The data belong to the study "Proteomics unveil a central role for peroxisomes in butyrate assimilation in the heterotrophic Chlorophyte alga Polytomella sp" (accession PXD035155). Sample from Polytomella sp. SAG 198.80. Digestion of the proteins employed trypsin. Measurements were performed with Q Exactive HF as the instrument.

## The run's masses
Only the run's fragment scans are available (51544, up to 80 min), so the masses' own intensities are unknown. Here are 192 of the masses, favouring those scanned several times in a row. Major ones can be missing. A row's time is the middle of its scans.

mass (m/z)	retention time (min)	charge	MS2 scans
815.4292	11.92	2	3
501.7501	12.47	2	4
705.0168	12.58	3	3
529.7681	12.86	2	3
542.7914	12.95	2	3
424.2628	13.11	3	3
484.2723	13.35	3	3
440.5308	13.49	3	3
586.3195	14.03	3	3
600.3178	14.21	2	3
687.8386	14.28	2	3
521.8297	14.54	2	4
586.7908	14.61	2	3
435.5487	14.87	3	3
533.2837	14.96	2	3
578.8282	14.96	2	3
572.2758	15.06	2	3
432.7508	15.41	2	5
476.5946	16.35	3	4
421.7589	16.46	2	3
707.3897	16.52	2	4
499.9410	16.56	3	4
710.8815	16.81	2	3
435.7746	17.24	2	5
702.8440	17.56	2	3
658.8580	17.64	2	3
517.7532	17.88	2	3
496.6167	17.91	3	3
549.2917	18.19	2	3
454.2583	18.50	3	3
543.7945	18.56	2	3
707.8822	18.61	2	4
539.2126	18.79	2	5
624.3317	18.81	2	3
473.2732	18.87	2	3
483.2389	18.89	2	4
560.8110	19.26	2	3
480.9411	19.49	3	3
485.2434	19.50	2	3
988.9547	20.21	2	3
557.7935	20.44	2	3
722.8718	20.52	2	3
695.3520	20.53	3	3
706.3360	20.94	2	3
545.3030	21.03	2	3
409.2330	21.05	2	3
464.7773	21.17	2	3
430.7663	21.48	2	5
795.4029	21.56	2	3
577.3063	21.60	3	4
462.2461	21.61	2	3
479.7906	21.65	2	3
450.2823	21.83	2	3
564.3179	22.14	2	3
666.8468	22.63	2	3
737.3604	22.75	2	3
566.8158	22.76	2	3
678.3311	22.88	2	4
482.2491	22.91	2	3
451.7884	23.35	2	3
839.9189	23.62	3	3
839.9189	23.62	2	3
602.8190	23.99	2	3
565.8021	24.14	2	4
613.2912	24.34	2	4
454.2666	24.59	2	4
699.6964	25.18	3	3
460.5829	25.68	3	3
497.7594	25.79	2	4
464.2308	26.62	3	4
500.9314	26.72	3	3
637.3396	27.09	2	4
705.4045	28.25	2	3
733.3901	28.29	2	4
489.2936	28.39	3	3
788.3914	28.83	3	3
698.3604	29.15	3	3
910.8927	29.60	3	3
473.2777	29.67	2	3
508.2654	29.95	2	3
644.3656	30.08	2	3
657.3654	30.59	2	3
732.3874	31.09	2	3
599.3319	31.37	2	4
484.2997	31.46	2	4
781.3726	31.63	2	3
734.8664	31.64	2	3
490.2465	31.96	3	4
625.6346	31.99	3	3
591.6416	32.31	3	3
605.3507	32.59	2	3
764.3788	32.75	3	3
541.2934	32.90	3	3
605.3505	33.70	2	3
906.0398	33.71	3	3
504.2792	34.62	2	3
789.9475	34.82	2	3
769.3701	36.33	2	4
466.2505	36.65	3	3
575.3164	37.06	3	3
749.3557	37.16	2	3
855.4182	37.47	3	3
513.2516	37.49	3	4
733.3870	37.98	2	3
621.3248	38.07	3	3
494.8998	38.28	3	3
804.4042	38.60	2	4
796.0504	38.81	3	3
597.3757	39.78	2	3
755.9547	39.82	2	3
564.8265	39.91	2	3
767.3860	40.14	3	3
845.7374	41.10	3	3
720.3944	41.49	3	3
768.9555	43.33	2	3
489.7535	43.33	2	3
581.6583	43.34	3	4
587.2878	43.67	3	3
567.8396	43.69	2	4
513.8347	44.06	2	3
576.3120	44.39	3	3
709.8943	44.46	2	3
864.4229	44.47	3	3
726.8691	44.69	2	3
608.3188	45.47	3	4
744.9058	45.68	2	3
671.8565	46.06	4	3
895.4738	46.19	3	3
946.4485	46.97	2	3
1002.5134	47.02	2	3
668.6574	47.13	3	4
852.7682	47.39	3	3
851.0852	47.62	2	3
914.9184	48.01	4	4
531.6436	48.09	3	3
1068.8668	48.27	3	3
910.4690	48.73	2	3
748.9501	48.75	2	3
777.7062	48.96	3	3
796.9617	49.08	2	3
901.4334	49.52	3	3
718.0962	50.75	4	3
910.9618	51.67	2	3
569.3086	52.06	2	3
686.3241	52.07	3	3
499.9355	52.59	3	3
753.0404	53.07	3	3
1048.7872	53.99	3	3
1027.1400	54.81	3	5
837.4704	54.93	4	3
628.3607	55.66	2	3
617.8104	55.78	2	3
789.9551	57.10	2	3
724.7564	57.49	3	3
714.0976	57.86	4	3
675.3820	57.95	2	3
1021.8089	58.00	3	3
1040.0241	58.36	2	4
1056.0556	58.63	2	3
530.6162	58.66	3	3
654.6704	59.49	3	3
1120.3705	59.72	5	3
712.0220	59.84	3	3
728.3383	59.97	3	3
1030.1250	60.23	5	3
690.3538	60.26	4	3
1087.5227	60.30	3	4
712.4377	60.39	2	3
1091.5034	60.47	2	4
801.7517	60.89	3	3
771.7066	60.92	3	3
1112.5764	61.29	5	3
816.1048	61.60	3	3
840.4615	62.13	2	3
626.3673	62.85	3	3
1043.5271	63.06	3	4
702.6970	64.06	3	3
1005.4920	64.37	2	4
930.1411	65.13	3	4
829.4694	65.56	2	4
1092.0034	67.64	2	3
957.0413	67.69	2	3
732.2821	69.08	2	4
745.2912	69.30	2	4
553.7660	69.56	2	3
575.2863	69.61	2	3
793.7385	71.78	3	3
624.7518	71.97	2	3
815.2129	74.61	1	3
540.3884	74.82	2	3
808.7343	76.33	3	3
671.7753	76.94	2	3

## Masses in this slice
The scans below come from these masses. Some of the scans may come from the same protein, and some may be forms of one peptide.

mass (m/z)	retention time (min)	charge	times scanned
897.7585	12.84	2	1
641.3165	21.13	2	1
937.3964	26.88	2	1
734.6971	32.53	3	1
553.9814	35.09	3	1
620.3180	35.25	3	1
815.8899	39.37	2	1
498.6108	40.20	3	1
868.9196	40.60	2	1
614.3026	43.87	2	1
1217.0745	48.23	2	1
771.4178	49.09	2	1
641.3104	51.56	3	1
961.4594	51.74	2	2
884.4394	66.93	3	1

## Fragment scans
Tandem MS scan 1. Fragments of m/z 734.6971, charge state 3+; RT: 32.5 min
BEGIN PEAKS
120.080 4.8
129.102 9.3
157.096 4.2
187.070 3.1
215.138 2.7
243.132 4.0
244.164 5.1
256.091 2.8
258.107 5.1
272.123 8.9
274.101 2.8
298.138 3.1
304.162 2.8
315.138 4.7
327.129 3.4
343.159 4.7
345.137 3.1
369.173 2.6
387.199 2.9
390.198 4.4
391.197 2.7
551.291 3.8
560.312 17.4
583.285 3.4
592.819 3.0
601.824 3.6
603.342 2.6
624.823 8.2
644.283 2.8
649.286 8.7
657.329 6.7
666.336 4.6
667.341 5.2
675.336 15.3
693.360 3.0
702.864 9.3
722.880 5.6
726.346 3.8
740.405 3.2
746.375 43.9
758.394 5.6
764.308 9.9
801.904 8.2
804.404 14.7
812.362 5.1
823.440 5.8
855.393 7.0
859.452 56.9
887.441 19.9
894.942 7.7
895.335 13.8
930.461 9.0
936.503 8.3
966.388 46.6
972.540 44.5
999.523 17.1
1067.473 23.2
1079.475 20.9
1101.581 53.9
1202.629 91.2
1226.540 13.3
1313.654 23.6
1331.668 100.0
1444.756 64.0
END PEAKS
Fragment ions: 129.102: a2 | 157.096: b2 | 187.070: int(DA) | 215.138: int(LE-CO) | 243.132: int(LE) | 256.091: int(ADS-H2O) | 258.107: int(DAA) | 272.123: b3 | 274.101: int(ADS) | 304.162: y2 | 343.159: b4 | 345.137: int(AADS) | 551.291: y9^2 | 560.312: y4 | 592.819: y10-H2O^2 | 601.824: y10^2 | 657.329: y5-H2O | 666.336: y11^2 | 675.336: y5 | 722.880: y12^2 | 746.375: y6 | 758.394: y13^2 | 801.904: y14^2 | 859.452: y7 | 894.942: y16^2 | 930.461: y17^2 | 972.540: y8 | 1101.581: y9 | 1202.629: y10 | 1313.654: y11-H2O | 1331.668: y11 | 1444.756: y12
Peptide: GVDAAADSALETELLADQKER
Certainty: near certain
From: anthranilate synthase (PPAR00522_LOCUS17232, A0A7S0YMU6, Polytomella parva)

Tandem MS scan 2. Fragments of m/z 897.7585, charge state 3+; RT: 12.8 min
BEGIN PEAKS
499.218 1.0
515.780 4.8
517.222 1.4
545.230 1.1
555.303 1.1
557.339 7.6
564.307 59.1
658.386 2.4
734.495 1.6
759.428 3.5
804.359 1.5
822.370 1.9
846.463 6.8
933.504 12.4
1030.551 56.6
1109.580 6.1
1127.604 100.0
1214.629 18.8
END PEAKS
Fragment ions: 515.780: y10^2 | 555.303: y11-H2O^2 | 557.339: y5 | 564.307: y11^2 | 658.386: y6 | 759.428: y7 | 822.370: b9-H2O | 846.463: y8 | 933.504: y9 | 1030.551: y10 | 1109.580: y11-H2O | 1127.604: y11 | 1214.629: y12
Peptide: YASTASSTASSTSSSTSPPSSTTPAITR
Certainty: very likely
From: anthranilate synthase (PPAR00522_LOCUS17232, A0A7S0YMU6, Polytomella parva)

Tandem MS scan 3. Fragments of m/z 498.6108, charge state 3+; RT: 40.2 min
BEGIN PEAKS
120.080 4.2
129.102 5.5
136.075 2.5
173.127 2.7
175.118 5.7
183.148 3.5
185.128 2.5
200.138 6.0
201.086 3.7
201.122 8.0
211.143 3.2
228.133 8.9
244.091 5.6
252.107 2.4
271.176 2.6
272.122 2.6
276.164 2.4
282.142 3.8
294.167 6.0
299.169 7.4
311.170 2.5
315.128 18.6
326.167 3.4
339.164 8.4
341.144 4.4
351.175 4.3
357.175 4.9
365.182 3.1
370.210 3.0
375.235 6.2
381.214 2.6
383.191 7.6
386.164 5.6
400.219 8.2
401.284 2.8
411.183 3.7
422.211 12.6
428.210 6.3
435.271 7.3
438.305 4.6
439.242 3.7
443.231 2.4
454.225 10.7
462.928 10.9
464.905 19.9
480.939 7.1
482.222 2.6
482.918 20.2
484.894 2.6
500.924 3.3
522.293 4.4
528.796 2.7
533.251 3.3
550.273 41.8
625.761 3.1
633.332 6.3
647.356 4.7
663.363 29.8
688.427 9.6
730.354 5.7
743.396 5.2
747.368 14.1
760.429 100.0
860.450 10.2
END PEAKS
Fragment ions: 120.080: F immonium | 175.118: y1 | 183.148: int(PL-CO) | 185.128: int(LA) | 211.143: int(PL) | 252.107: b2 | 271.176: y2-NH3 | 299.169: int(VAQ) | 326.167: int(PLD) | 351.175: b3 | 422.211: b4 | 435.271: y3 | 533.251: b5-NH3 | 550.273: b5 | 743.396: y6-NH3 | 760.429: y6
Peptide: HNVAQLAPLDFIR
Certainty: near certain
From: Replication protein A subunit (PPAR00522_LOCUS2555, A0A7S0ULP3, Polytomella parva)

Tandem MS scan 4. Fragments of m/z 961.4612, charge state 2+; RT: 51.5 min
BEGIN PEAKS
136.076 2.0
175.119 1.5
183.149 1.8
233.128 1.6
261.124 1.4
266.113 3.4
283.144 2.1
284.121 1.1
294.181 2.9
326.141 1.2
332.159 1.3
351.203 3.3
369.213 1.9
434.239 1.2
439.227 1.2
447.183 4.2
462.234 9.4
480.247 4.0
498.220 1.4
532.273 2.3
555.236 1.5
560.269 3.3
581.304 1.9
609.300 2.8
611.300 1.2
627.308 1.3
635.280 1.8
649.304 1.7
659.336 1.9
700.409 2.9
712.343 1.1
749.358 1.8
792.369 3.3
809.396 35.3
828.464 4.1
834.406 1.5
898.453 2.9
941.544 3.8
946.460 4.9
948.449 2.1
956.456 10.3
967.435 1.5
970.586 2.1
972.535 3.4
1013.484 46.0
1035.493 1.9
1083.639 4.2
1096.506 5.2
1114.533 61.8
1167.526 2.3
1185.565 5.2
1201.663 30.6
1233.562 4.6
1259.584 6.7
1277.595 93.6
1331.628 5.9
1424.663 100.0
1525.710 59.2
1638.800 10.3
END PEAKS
Fragment ions: 136.076: Y immonium | 175.119: y1 | 266.113: b3-H2O | 284.121: b3 | 369.213: int(GPLT) | 480.247: b5-H2O | 611.300: y4 | 627.308: b6-H2O | 635.280: int(PTYC(cam)I) | 712.343: y5 | 792.369: y6-NH3 | 809.396: y6 | 948.449: b9-H2O | 956.456: y7 | 1013.484: y8 | 1114.533: y9 | 1259.584: y10-H2O | 1277.595: y10 | 1424.663: y11 | 1525.710: y12 | 1638.800: y13
Peptide: EGPLTFYTGFPTYC(cam)IR
Certainty: near certain
From: Uncharacterized protein (PPAR00522_LOCUS8147, A0A6U0UXS4, Polytomella parva)

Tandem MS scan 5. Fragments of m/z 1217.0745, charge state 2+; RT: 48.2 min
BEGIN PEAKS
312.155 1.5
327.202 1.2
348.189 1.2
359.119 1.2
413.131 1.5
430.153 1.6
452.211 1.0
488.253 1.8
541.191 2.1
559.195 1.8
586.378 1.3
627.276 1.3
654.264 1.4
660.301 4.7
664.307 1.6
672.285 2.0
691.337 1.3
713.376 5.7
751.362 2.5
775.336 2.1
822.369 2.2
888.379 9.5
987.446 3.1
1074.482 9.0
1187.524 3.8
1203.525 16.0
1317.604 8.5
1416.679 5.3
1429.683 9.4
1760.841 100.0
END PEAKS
Fragment ions: 348.189: int(SFL) | 359.119: int(DDQ) | 413.131: b4-H2O | 430.153: int(ADDQ) | 488.253: y4 | 559.195: b5 | 654.264: b6-H2O | 660.301: y6 | 888.379: y8 | 987.446: y9 | 1074.482: y10 | 1203.525: y11 | 1429.683: y13 | 1760.841: y16
Peptide: EADDQLPSFLLESVNNGDQQGR with an M+1 precursor
Certainty: very likely
From: anthranilate synthase (PPAR00522_LOCUS17232, A0A7S0YMU6, Polytomella parva)

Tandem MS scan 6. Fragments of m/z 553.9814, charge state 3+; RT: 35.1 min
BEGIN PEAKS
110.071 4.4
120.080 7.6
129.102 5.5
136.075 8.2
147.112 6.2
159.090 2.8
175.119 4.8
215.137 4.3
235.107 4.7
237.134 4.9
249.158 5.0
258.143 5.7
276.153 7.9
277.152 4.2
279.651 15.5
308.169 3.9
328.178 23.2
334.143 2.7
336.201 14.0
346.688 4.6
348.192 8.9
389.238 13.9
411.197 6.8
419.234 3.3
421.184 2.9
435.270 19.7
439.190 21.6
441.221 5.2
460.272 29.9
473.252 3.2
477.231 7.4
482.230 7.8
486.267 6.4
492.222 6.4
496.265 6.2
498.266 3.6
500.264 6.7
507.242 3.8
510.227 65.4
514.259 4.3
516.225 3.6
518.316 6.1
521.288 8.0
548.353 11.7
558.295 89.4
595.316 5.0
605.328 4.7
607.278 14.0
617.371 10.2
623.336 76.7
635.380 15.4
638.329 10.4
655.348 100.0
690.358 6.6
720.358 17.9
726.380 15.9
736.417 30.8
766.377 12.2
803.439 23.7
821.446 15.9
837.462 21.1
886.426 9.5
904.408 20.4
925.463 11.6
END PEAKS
Fragment ions: 110.071: H immonium | 159.090: W immonium | 175.119: y1 | 279.651: y6^2 | 328.178: y7^2 | 336.201: b3 | 435.270: b4 | 486.267: int(VISW) | 548.353: b5 | 558.295: y6 | 617.371: b6-H2O | 635.380: b6 | 638.329: y7-NH3 | 655.348: y7 | 726.380: y8
Peptide: VVHVISWLAPPAGASR
Certainty: near certain
From: anthranilate synthase (PPAR00522_LOCUS17232, A0A7S0YMU6, Polytomella parva)

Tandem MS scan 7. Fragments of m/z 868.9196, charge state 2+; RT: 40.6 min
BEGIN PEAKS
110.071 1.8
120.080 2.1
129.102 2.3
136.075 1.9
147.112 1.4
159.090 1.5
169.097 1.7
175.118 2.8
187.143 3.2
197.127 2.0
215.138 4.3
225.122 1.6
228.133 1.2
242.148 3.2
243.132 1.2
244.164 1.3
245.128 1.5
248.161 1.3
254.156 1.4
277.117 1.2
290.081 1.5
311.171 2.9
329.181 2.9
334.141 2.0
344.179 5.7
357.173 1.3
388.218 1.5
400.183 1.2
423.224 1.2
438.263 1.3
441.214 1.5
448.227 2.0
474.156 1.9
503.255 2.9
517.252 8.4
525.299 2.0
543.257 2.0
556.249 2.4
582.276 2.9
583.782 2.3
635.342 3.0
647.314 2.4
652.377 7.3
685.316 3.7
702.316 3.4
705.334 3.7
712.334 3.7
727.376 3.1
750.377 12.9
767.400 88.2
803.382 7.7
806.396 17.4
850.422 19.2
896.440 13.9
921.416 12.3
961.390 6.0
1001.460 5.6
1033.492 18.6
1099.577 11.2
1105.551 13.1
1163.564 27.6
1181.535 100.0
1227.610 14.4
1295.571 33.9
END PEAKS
Fragment ions: 136.075: Y immonium | 159.090: W immonium | 175.118: y1 | 225.122: b2-NH3 | 242.148: b2 | 311.171: b3-H2O | 329.181: b3 | 448.227: y3 | 582.276: y9-H2O^2 | 635.342: b6-H2O | 705.334: y5 | 803.382: y13-H2O^2 | 806.396: y6 | 921.416: y7 | 1181.535: y9 | 1295.571: y10
Peptide: IQSLNPYDTAWC(cam)LR
Certainty: near certain
From: Replication protein A subunit (PPAR00522_LOCUS2555, A0A7S0ULP3, Polytomella parva)

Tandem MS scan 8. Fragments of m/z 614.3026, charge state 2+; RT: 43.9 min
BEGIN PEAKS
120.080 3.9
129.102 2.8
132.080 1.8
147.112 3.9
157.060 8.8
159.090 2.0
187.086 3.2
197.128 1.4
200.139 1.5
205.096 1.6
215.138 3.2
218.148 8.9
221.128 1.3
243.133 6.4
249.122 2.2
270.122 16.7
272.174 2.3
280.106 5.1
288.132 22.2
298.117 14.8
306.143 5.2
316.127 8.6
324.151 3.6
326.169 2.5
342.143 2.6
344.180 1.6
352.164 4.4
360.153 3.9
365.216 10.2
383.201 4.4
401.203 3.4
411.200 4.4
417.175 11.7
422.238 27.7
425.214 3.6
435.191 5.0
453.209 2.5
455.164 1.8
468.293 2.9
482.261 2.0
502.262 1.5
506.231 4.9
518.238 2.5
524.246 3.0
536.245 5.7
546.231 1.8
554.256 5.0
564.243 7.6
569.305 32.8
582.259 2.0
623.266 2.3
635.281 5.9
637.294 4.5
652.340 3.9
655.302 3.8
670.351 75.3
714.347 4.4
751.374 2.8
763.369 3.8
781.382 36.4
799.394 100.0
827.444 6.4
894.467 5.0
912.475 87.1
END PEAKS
Fragment ions: 120.080: F immonium | 129.102: y1-H2O | 147.112: y1 | 159.090: W immonium | 200.139: y2-H2O | 205.096: int(FG) | 215.138: int(IE-CO) | 218.148: y2 | 221.128: int(TF-CO) | 243.133: int(IE) | 249.122: int(TF) | 288.132: a2 | 298.117: b2-H2O | 306.143: int(TFG) | 316.127: b2 | 326.169: int(IET-H2O) | 344.180: int(IET) | 352.164: int(FGF) | 365.216: y3 | 411.200: b3-H2O | 422.238: y4 | 453.209: int(TFGF) | 569.305: y5 | 652.340: y6-H2O | 670.351: y6 | 781.382: y7-H2O | 799.394: y7 | 894.467: y8-H2O | 912.475: y8
Peptide: EWIETFGFAK
Certainty: near certain
From: Uncharacterized protein (PPAR00522_LOCUS8147, A0A6U0UXS4, Polytomella parva)

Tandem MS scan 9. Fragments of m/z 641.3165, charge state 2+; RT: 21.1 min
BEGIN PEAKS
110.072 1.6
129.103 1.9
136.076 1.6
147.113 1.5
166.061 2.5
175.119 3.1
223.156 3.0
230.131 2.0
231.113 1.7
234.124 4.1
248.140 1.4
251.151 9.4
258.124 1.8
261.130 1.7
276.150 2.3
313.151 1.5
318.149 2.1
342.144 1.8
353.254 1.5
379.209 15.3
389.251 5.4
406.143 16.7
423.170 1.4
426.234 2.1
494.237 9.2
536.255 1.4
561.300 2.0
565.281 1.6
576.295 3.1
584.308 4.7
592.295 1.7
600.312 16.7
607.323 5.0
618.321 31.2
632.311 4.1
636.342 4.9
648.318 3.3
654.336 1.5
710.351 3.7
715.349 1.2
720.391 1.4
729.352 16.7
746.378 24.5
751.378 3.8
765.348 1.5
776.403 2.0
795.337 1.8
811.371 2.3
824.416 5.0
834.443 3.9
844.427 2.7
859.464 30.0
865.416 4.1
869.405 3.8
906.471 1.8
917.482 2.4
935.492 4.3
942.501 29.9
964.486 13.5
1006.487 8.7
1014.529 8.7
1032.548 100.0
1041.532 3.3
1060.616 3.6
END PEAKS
Fragment ions: no assignments
Peptide: unassigned

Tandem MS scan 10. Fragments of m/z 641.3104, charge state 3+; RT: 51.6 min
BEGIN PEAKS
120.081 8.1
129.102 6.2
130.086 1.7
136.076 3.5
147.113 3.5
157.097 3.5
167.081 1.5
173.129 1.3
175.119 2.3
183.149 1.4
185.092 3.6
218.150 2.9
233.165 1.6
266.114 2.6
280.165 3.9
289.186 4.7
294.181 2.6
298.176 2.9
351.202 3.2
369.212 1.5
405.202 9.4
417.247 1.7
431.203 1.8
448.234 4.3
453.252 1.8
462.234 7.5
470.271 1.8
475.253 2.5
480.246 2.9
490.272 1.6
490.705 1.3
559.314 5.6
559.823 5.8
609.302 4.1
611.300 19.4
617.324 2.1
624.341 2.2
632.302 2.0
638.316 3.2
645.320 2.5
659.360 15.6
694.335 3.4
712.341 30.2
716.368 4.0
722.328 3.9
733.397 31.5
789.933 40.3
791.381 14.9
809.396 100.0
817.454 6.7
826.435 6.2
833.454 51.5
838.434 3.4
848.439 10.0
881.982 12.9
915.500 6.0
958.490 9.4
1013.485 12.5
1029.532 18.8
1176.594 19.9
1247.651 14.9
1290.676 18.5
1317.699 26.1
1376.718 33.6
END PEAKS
The same neutral mass as scan 4, at another charge and at about the same time. The peaks in common include that scan's y1, y4, y5, y6 and y8.
Fragment ions: 120.081: F immonium | 136.076: Y immonium | 175.119: y1 | 266.114: b3-H2O | 369.212: int(GPLT) | 405.202: y6^2 | 431.203: y3-NH3 | 448.234: y3 | 480.246: b5-H2O | 611.300: y4 | 617.324: a6 | 645.320: b6 | 694.335: y5-H2O | 712.341: y5 | 791.381: y6-H2O | 809.396: y6 | 1013.485: y8
Peptide: EGPLTFYTGFPTYC(cam)IR
Certainty: very likely
From: Uncharacterized protein (PPAR00522_LOCUS8147, A0A6U0UXS4, Polytomella parva)

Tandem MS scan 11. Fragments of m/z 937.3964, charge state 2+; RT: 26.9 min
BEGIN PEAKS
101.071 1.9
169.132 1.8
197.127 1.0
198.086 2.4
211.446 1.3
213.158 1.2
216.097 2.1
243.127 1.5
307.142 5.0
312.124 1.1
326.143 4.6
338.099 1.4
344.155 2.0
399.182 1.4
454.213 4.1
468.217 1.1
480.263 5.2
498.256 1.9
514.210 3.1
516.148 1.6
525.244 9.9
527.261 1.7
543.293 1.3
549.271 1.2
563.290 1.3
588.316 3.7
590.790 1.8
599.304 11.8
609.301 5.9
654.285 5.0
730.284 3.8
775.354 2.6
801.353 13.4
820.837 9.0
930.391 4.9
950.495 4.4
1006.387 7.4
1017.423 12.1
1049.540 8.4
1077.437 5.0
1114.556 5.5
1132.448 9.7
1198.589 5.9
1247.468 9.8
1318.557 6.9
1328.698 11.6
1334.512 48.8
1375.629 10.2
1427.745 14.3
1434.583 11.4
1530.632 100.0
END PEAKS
Fragment ions: 101.071: Q immonium | 169.132: int(PV-CO) | 197.127: int(PV) | 198.086: b2-H2O | 216.097: b2 | 307.142: y2 | 326.143: b3-H2O | 344.155: b3 | 399.182: int(PVSD) | 454.213: y3 | 514.210: int(PVSDD) | 525.244: y4 | 609.301: b6-H2O | 654.285: y5 | 801.353: y6 | 820.837: y14-H2O^2 | 930.391: y7 | 1017.423: y8 | 1132.448: y9 | 1247.468: y10 | 1334.512: y11 | 1530.632: y13
Peptide: NTQPVSDDSEFEAFC(cam)K
Certainty: near certain
From: anthranilate synthase (PPAR00522_LOCUS17232, A0A7S0YMU6, Polytomella parva)

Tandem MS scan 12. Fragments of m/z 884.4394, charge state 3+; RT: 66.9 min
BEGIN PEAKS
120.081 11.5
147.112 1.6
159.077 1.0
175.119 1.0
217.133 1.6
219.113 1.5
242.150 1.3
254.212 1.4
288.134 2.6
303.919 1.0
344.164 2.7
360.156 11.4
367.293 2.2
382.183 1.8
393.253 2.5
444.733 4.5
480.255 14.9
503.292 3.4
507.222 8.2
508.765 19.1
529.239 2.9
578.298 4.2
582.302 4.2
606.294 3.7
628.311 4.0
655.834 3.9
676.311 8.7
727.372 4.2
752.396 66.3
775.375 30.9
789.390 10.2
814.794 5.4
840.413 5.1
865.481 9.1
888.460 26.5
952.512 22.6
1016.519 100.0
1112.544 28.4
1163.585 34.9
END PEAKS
Fragment ions: 120.081: F immonium | 147.112: y1 | 159.077: int(AS) | 219.113: int(AF) | 242.150: int(IAG) | 344.164: int(PVM(ox)) | 360.156: int(PFD) | 393.253: y3 | 507.222: int(PFDF) | 529.239: int(PVM(ox)GGA) | 606.294: int(PFDFV) | 628.311: b7 | 752.396: y6 | 775.375: b8 | 865.481: y7 | 888.460: b9 | 952.512: y8 | 1016.519: b11 | 1112.544: y9 | 1163.585: b12
Peptide: VPVM(ox)GGAFIAGFFASAC(cam)SLPFDFVK
Certainty: very likely
From: Uncharacterized protein (PPAR00522_LOCUS8147, A0A6U0UXS4, Polytomella parva)

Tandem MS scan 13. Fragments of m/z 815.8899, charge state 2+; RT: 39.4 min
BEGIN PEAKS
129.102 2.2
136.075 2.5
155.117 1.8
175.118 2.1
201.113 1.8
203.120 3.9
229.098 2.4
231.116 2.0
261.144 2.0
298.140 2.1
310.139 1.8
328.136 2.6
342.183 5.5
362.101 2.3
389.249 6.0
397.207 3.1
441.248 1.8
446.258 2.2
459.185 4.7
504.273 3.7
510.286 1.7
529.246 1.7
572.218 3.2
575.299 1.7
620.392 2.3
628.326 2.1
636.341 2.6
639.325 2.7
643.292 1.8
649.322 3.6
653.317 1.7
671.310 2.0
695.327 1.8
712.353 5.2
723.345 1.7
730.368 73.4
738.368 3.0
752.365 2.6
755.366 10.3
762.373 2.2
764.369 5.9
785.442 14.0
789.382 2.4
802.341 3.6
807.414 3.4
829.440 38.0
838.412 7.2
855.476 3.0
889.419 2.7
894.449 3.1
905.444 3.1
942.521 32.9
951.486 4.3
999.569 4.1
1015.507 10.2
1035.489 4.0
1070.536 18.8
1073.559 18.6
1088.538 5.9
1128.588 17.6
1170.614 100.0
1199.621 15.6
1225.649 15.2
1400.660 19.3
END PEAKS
Fragment ions: 175.118: y1 | 203.120: a2 | 229.098: int(PM) | 231.116: b2 | 342.183: int(PML) | 362.101: int(MDD) | 389.249: y3 | 441.248: int(PMLV) | 504.273: y4 | 712.353: y6-H2O | 730.368: y6 | 802.341: b7 | 829.440: y7 | 942.521: y8 | 1073.559: y9 | 1170.614: y10 | 1400.660: y12
Peptide: VMDDPMLVPEDITR
Certainty: near certain
From: anthranilate synthase (PPAR00522_LOCUS17232, A0A7S0YMU6, Polytomella parva)

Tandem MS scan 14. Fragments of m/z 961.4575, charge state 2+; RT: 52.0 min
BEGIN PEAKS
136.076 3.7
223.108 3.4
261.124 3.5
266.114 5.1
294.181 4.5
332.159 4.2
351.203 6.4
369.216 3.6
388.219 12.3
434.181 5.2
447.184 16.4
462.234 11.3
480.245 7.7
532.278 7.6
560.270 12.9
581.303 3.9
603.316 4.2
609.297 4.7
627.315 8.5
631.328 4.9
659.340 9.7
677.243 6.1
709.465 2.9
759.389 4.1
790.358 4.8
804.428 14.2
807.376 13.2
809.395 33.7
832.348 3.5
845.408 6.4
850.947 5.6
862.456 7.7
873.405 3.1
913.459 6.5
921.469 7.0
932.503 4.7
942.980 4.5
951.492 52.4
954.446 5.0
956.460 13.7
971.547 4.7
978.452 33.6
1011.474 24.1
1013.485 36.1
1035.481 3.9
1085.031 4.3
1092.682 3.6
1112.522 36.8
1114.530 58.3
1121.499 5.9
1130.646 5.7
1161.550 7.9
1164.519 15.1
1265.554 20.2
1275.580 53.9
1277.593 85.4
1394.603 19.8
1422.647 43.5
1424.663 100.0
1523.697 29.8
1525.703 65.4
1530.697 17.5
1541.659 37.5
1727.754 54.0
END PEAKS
Same precursor as scan 4. The peaks in common include scan 4's y6, y7, y8, y9, y10, y11 and y12.
Fragment ions: 136.076: Y immonium | 266.114: b3-H2O | 480.245: b5-H2O | 627.315: b6-H2O | 809.395: y6 | 956.460: y7 | 1013.485: y8 | 1114.530: y9 | 1277.593: y10 | 1424.663: y11 | 1525.703: y12
Peptide: EGPLTFYTGFPTYC(cam)IR
Certainty: very likely
From: Uncharacterized protein (PPAR00522_LOCUS8147, A0A6U0UXS4, Polytomella parva)

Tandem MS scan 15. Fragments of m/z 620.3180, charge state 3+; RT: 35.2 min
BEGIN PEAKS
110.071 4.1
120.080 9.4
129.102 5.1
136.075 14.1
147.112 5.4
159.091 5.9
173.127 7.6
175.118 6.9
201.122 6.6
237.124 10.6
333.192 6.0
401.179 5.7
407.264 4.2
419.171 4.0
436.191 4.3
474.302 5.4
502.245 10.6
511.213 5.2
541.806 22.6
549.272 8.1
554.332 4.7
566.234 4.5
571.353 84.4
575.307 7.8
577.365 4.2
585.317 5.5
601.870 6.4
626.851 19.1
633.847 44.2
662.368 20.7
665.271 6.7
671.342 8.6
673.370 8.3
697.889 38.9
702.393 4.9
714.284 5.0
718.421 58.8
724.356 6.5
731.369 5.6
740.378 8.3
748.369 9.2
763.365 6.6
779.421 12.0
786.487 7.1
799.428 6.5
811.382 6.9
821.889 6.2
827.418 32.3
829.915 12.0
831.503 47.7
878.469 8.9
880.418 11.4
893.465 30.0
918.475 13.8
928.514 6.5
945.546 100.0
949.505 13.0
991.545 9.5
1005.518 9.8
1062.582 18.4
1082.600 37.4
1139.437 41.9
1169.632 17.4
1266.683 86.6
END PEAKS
Fragment ions: 110.071: H immonium | 120.080: F immonium | 136.075: Y immonium | 173.127: a2 | 175.118: y1 | 201.122: b2 | 436.191: int(PSHN) | 474.302: y4 | 541.806: y9^2 | 549.272: int(PSHNL) | 571.353: y5 | 585.317: y10^2 | 633.847: y11^2 | 718.421: y6 | 829.915: y14^2 | 831.503: y7 | 928.514: y8-NH3 | 945.546: y8 | 1082.600: y9 | 1169.632: y10 | 1266.683: y11
Peptide: VTYNDPSHNLFPLSVR
Certainty: near certain
From: KOW domain-containing protein (PPAR00522_LOCUS21718, A0A7S0VP55, Polytomella parva)

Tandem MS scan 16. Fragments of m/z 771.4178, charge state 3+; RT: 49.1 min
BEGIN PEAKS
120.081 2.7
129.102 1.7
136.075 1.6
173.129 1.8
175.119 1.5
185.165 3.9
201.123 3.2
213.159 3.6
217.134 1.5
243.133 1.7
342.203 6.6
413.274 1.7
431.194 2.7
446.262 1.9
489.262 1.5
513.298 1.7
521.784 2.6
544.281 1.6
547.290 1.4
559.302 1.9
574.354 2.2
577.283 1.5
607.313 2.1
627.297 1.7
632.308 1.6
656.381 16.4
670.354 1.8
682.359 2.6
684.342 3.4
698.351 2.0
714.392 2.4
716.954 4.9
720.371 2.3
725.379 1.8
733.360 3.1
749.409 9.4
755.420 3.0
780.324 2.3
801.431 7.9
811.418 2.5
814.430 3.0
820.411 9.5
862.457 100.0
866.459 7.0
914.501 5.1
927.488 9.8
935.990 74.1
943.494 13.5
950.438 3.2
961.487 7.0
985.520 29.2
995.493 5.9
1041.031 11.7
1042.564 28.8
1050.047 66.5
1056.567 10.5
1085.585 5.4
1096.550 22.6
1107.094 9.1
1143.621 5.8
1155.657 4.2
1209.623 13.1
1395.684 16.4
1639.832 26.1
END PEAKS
Fragment ions: 120.081: F immonium | 175.119: y1 | 185.165: a2 | 213.159: b2 | 243.133: int(LE) | 342.203: b3 | 521.784: y9^2 | 607.313: y5 | 656.381: y11^2 | 749.409: y13^2 | 814.430: b7 | 862.457: y15^2 | 927.488: y8-H2O | 935.990: y16^2 | 985.520: y17^2 | 1041.031: y18-H2O^2 | 1042.564: y9 | 1050.047: y18^2 | 1155.657: y10
Peptide: VLEVFPEADRLPPQIFVEGR with an M+1 precursor
Certainty: near certain
From: KOW domain-containing protein (PPAR00522_LOCUS21718, A0A7S0VP55, Polytomella parva)

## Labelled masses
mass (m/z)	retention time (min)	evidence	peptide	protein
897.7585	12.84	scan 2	YASTASSTASSTSSSTSPPSSTTPAITR	anthranilate synthase (A0A7S0YMU6)
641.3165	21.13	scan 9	not assigned	-
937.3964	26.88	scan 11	NTQPVSDDSEFEAFC(cam)K	anthranilate synthase (A0A7S0YMU6)
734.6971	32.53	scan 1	GVDAAADSALETELLADQKER	anthranilate synthase (A0A7S0YMU6)
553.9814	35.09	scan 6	VVHVISWLAPPAGASR	anthranilate synthase (A0A7S0YMU6)
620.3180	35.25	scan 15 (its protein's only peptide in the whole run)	VTYNDPSHNLFPLSVR	KOW domain-containing protein (A0A7S0VP55) (rests on one peptide)
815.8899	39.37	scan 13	VMDDPMLVPEDITR	anthranilate synthase (A0A7S0YMU6)
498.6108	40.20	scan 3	HNVAQLAPLDFIR	Replication protein A subunit (A0A7S0ULP3)
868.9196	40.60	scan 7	IQSLNPYDTAWC(cam)LR	Replication protein A subunit (A0A7S0ULP3)
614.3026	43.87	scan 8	EWIETFGFAK	Uncharacterized protein (A0A6U0UXS4)
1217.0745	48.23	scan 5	EADDQLPSFLLESVNNGDQQGR with an M+1 precursor	anthranilate synthase (A0A7S0YMU6)
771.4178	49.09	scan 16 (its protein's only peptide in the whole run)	VLEVFPEADRLPPQIFVEGR with an M+1 precursor	KOW domain-containing protein (A0A7S0VP55) (rests on one peptide)
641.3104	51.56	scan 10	EGPLTFYTGFPTYC(cam)IR	Uncharacterized protein (A0A6U0UXS4)
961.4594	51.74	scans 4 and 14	EGPLTFYTGFPTYC(cam)IR	Uncharacterized protein (A0A6U0UXS4)
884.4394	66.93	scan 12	VPVM(ox)GGAFIAGFFASAC(cam)SLPFDFVK	Uncharacterized protein (A0A6U0UXS4)

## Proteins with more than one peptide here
- Scans 1, 2, 5, 6, 11 and 13: 6 peptides of anthranilate synthase (PPAR00522_LOCUS17232, A0A7S0YMU6, Polytomella parva). These scans cover residues 69-84, 116-137, 170-183, 250-265, 411-431 and 556-583 of its 628 residues.
- Scans 3 and 7: 2 peptides of Replication protein A subunit (PPAR00522_LOCUS2555, A0A7S0ULP3, Polytomella parva). These scans cover residues 202-215 and 663-675 of its 687 residues.
- Scans 4, 8, 10, 12 and 14: 3 peptides of Uncharacterized protein (PPAR00522_LOCUS8147, A0A6U0UXS4, Polytomella parva). These scans cover residues 193-202, 206-230 and 260-275 of its 299 residues.
- Scans 15 and 16: 2 peptides of KOW domain-containing protein (PPAR00522_LOCUS21718, A0A7S0VP55, Polytomella parva). These scans cover residues 43-62 and 158-173 of its 185 residues.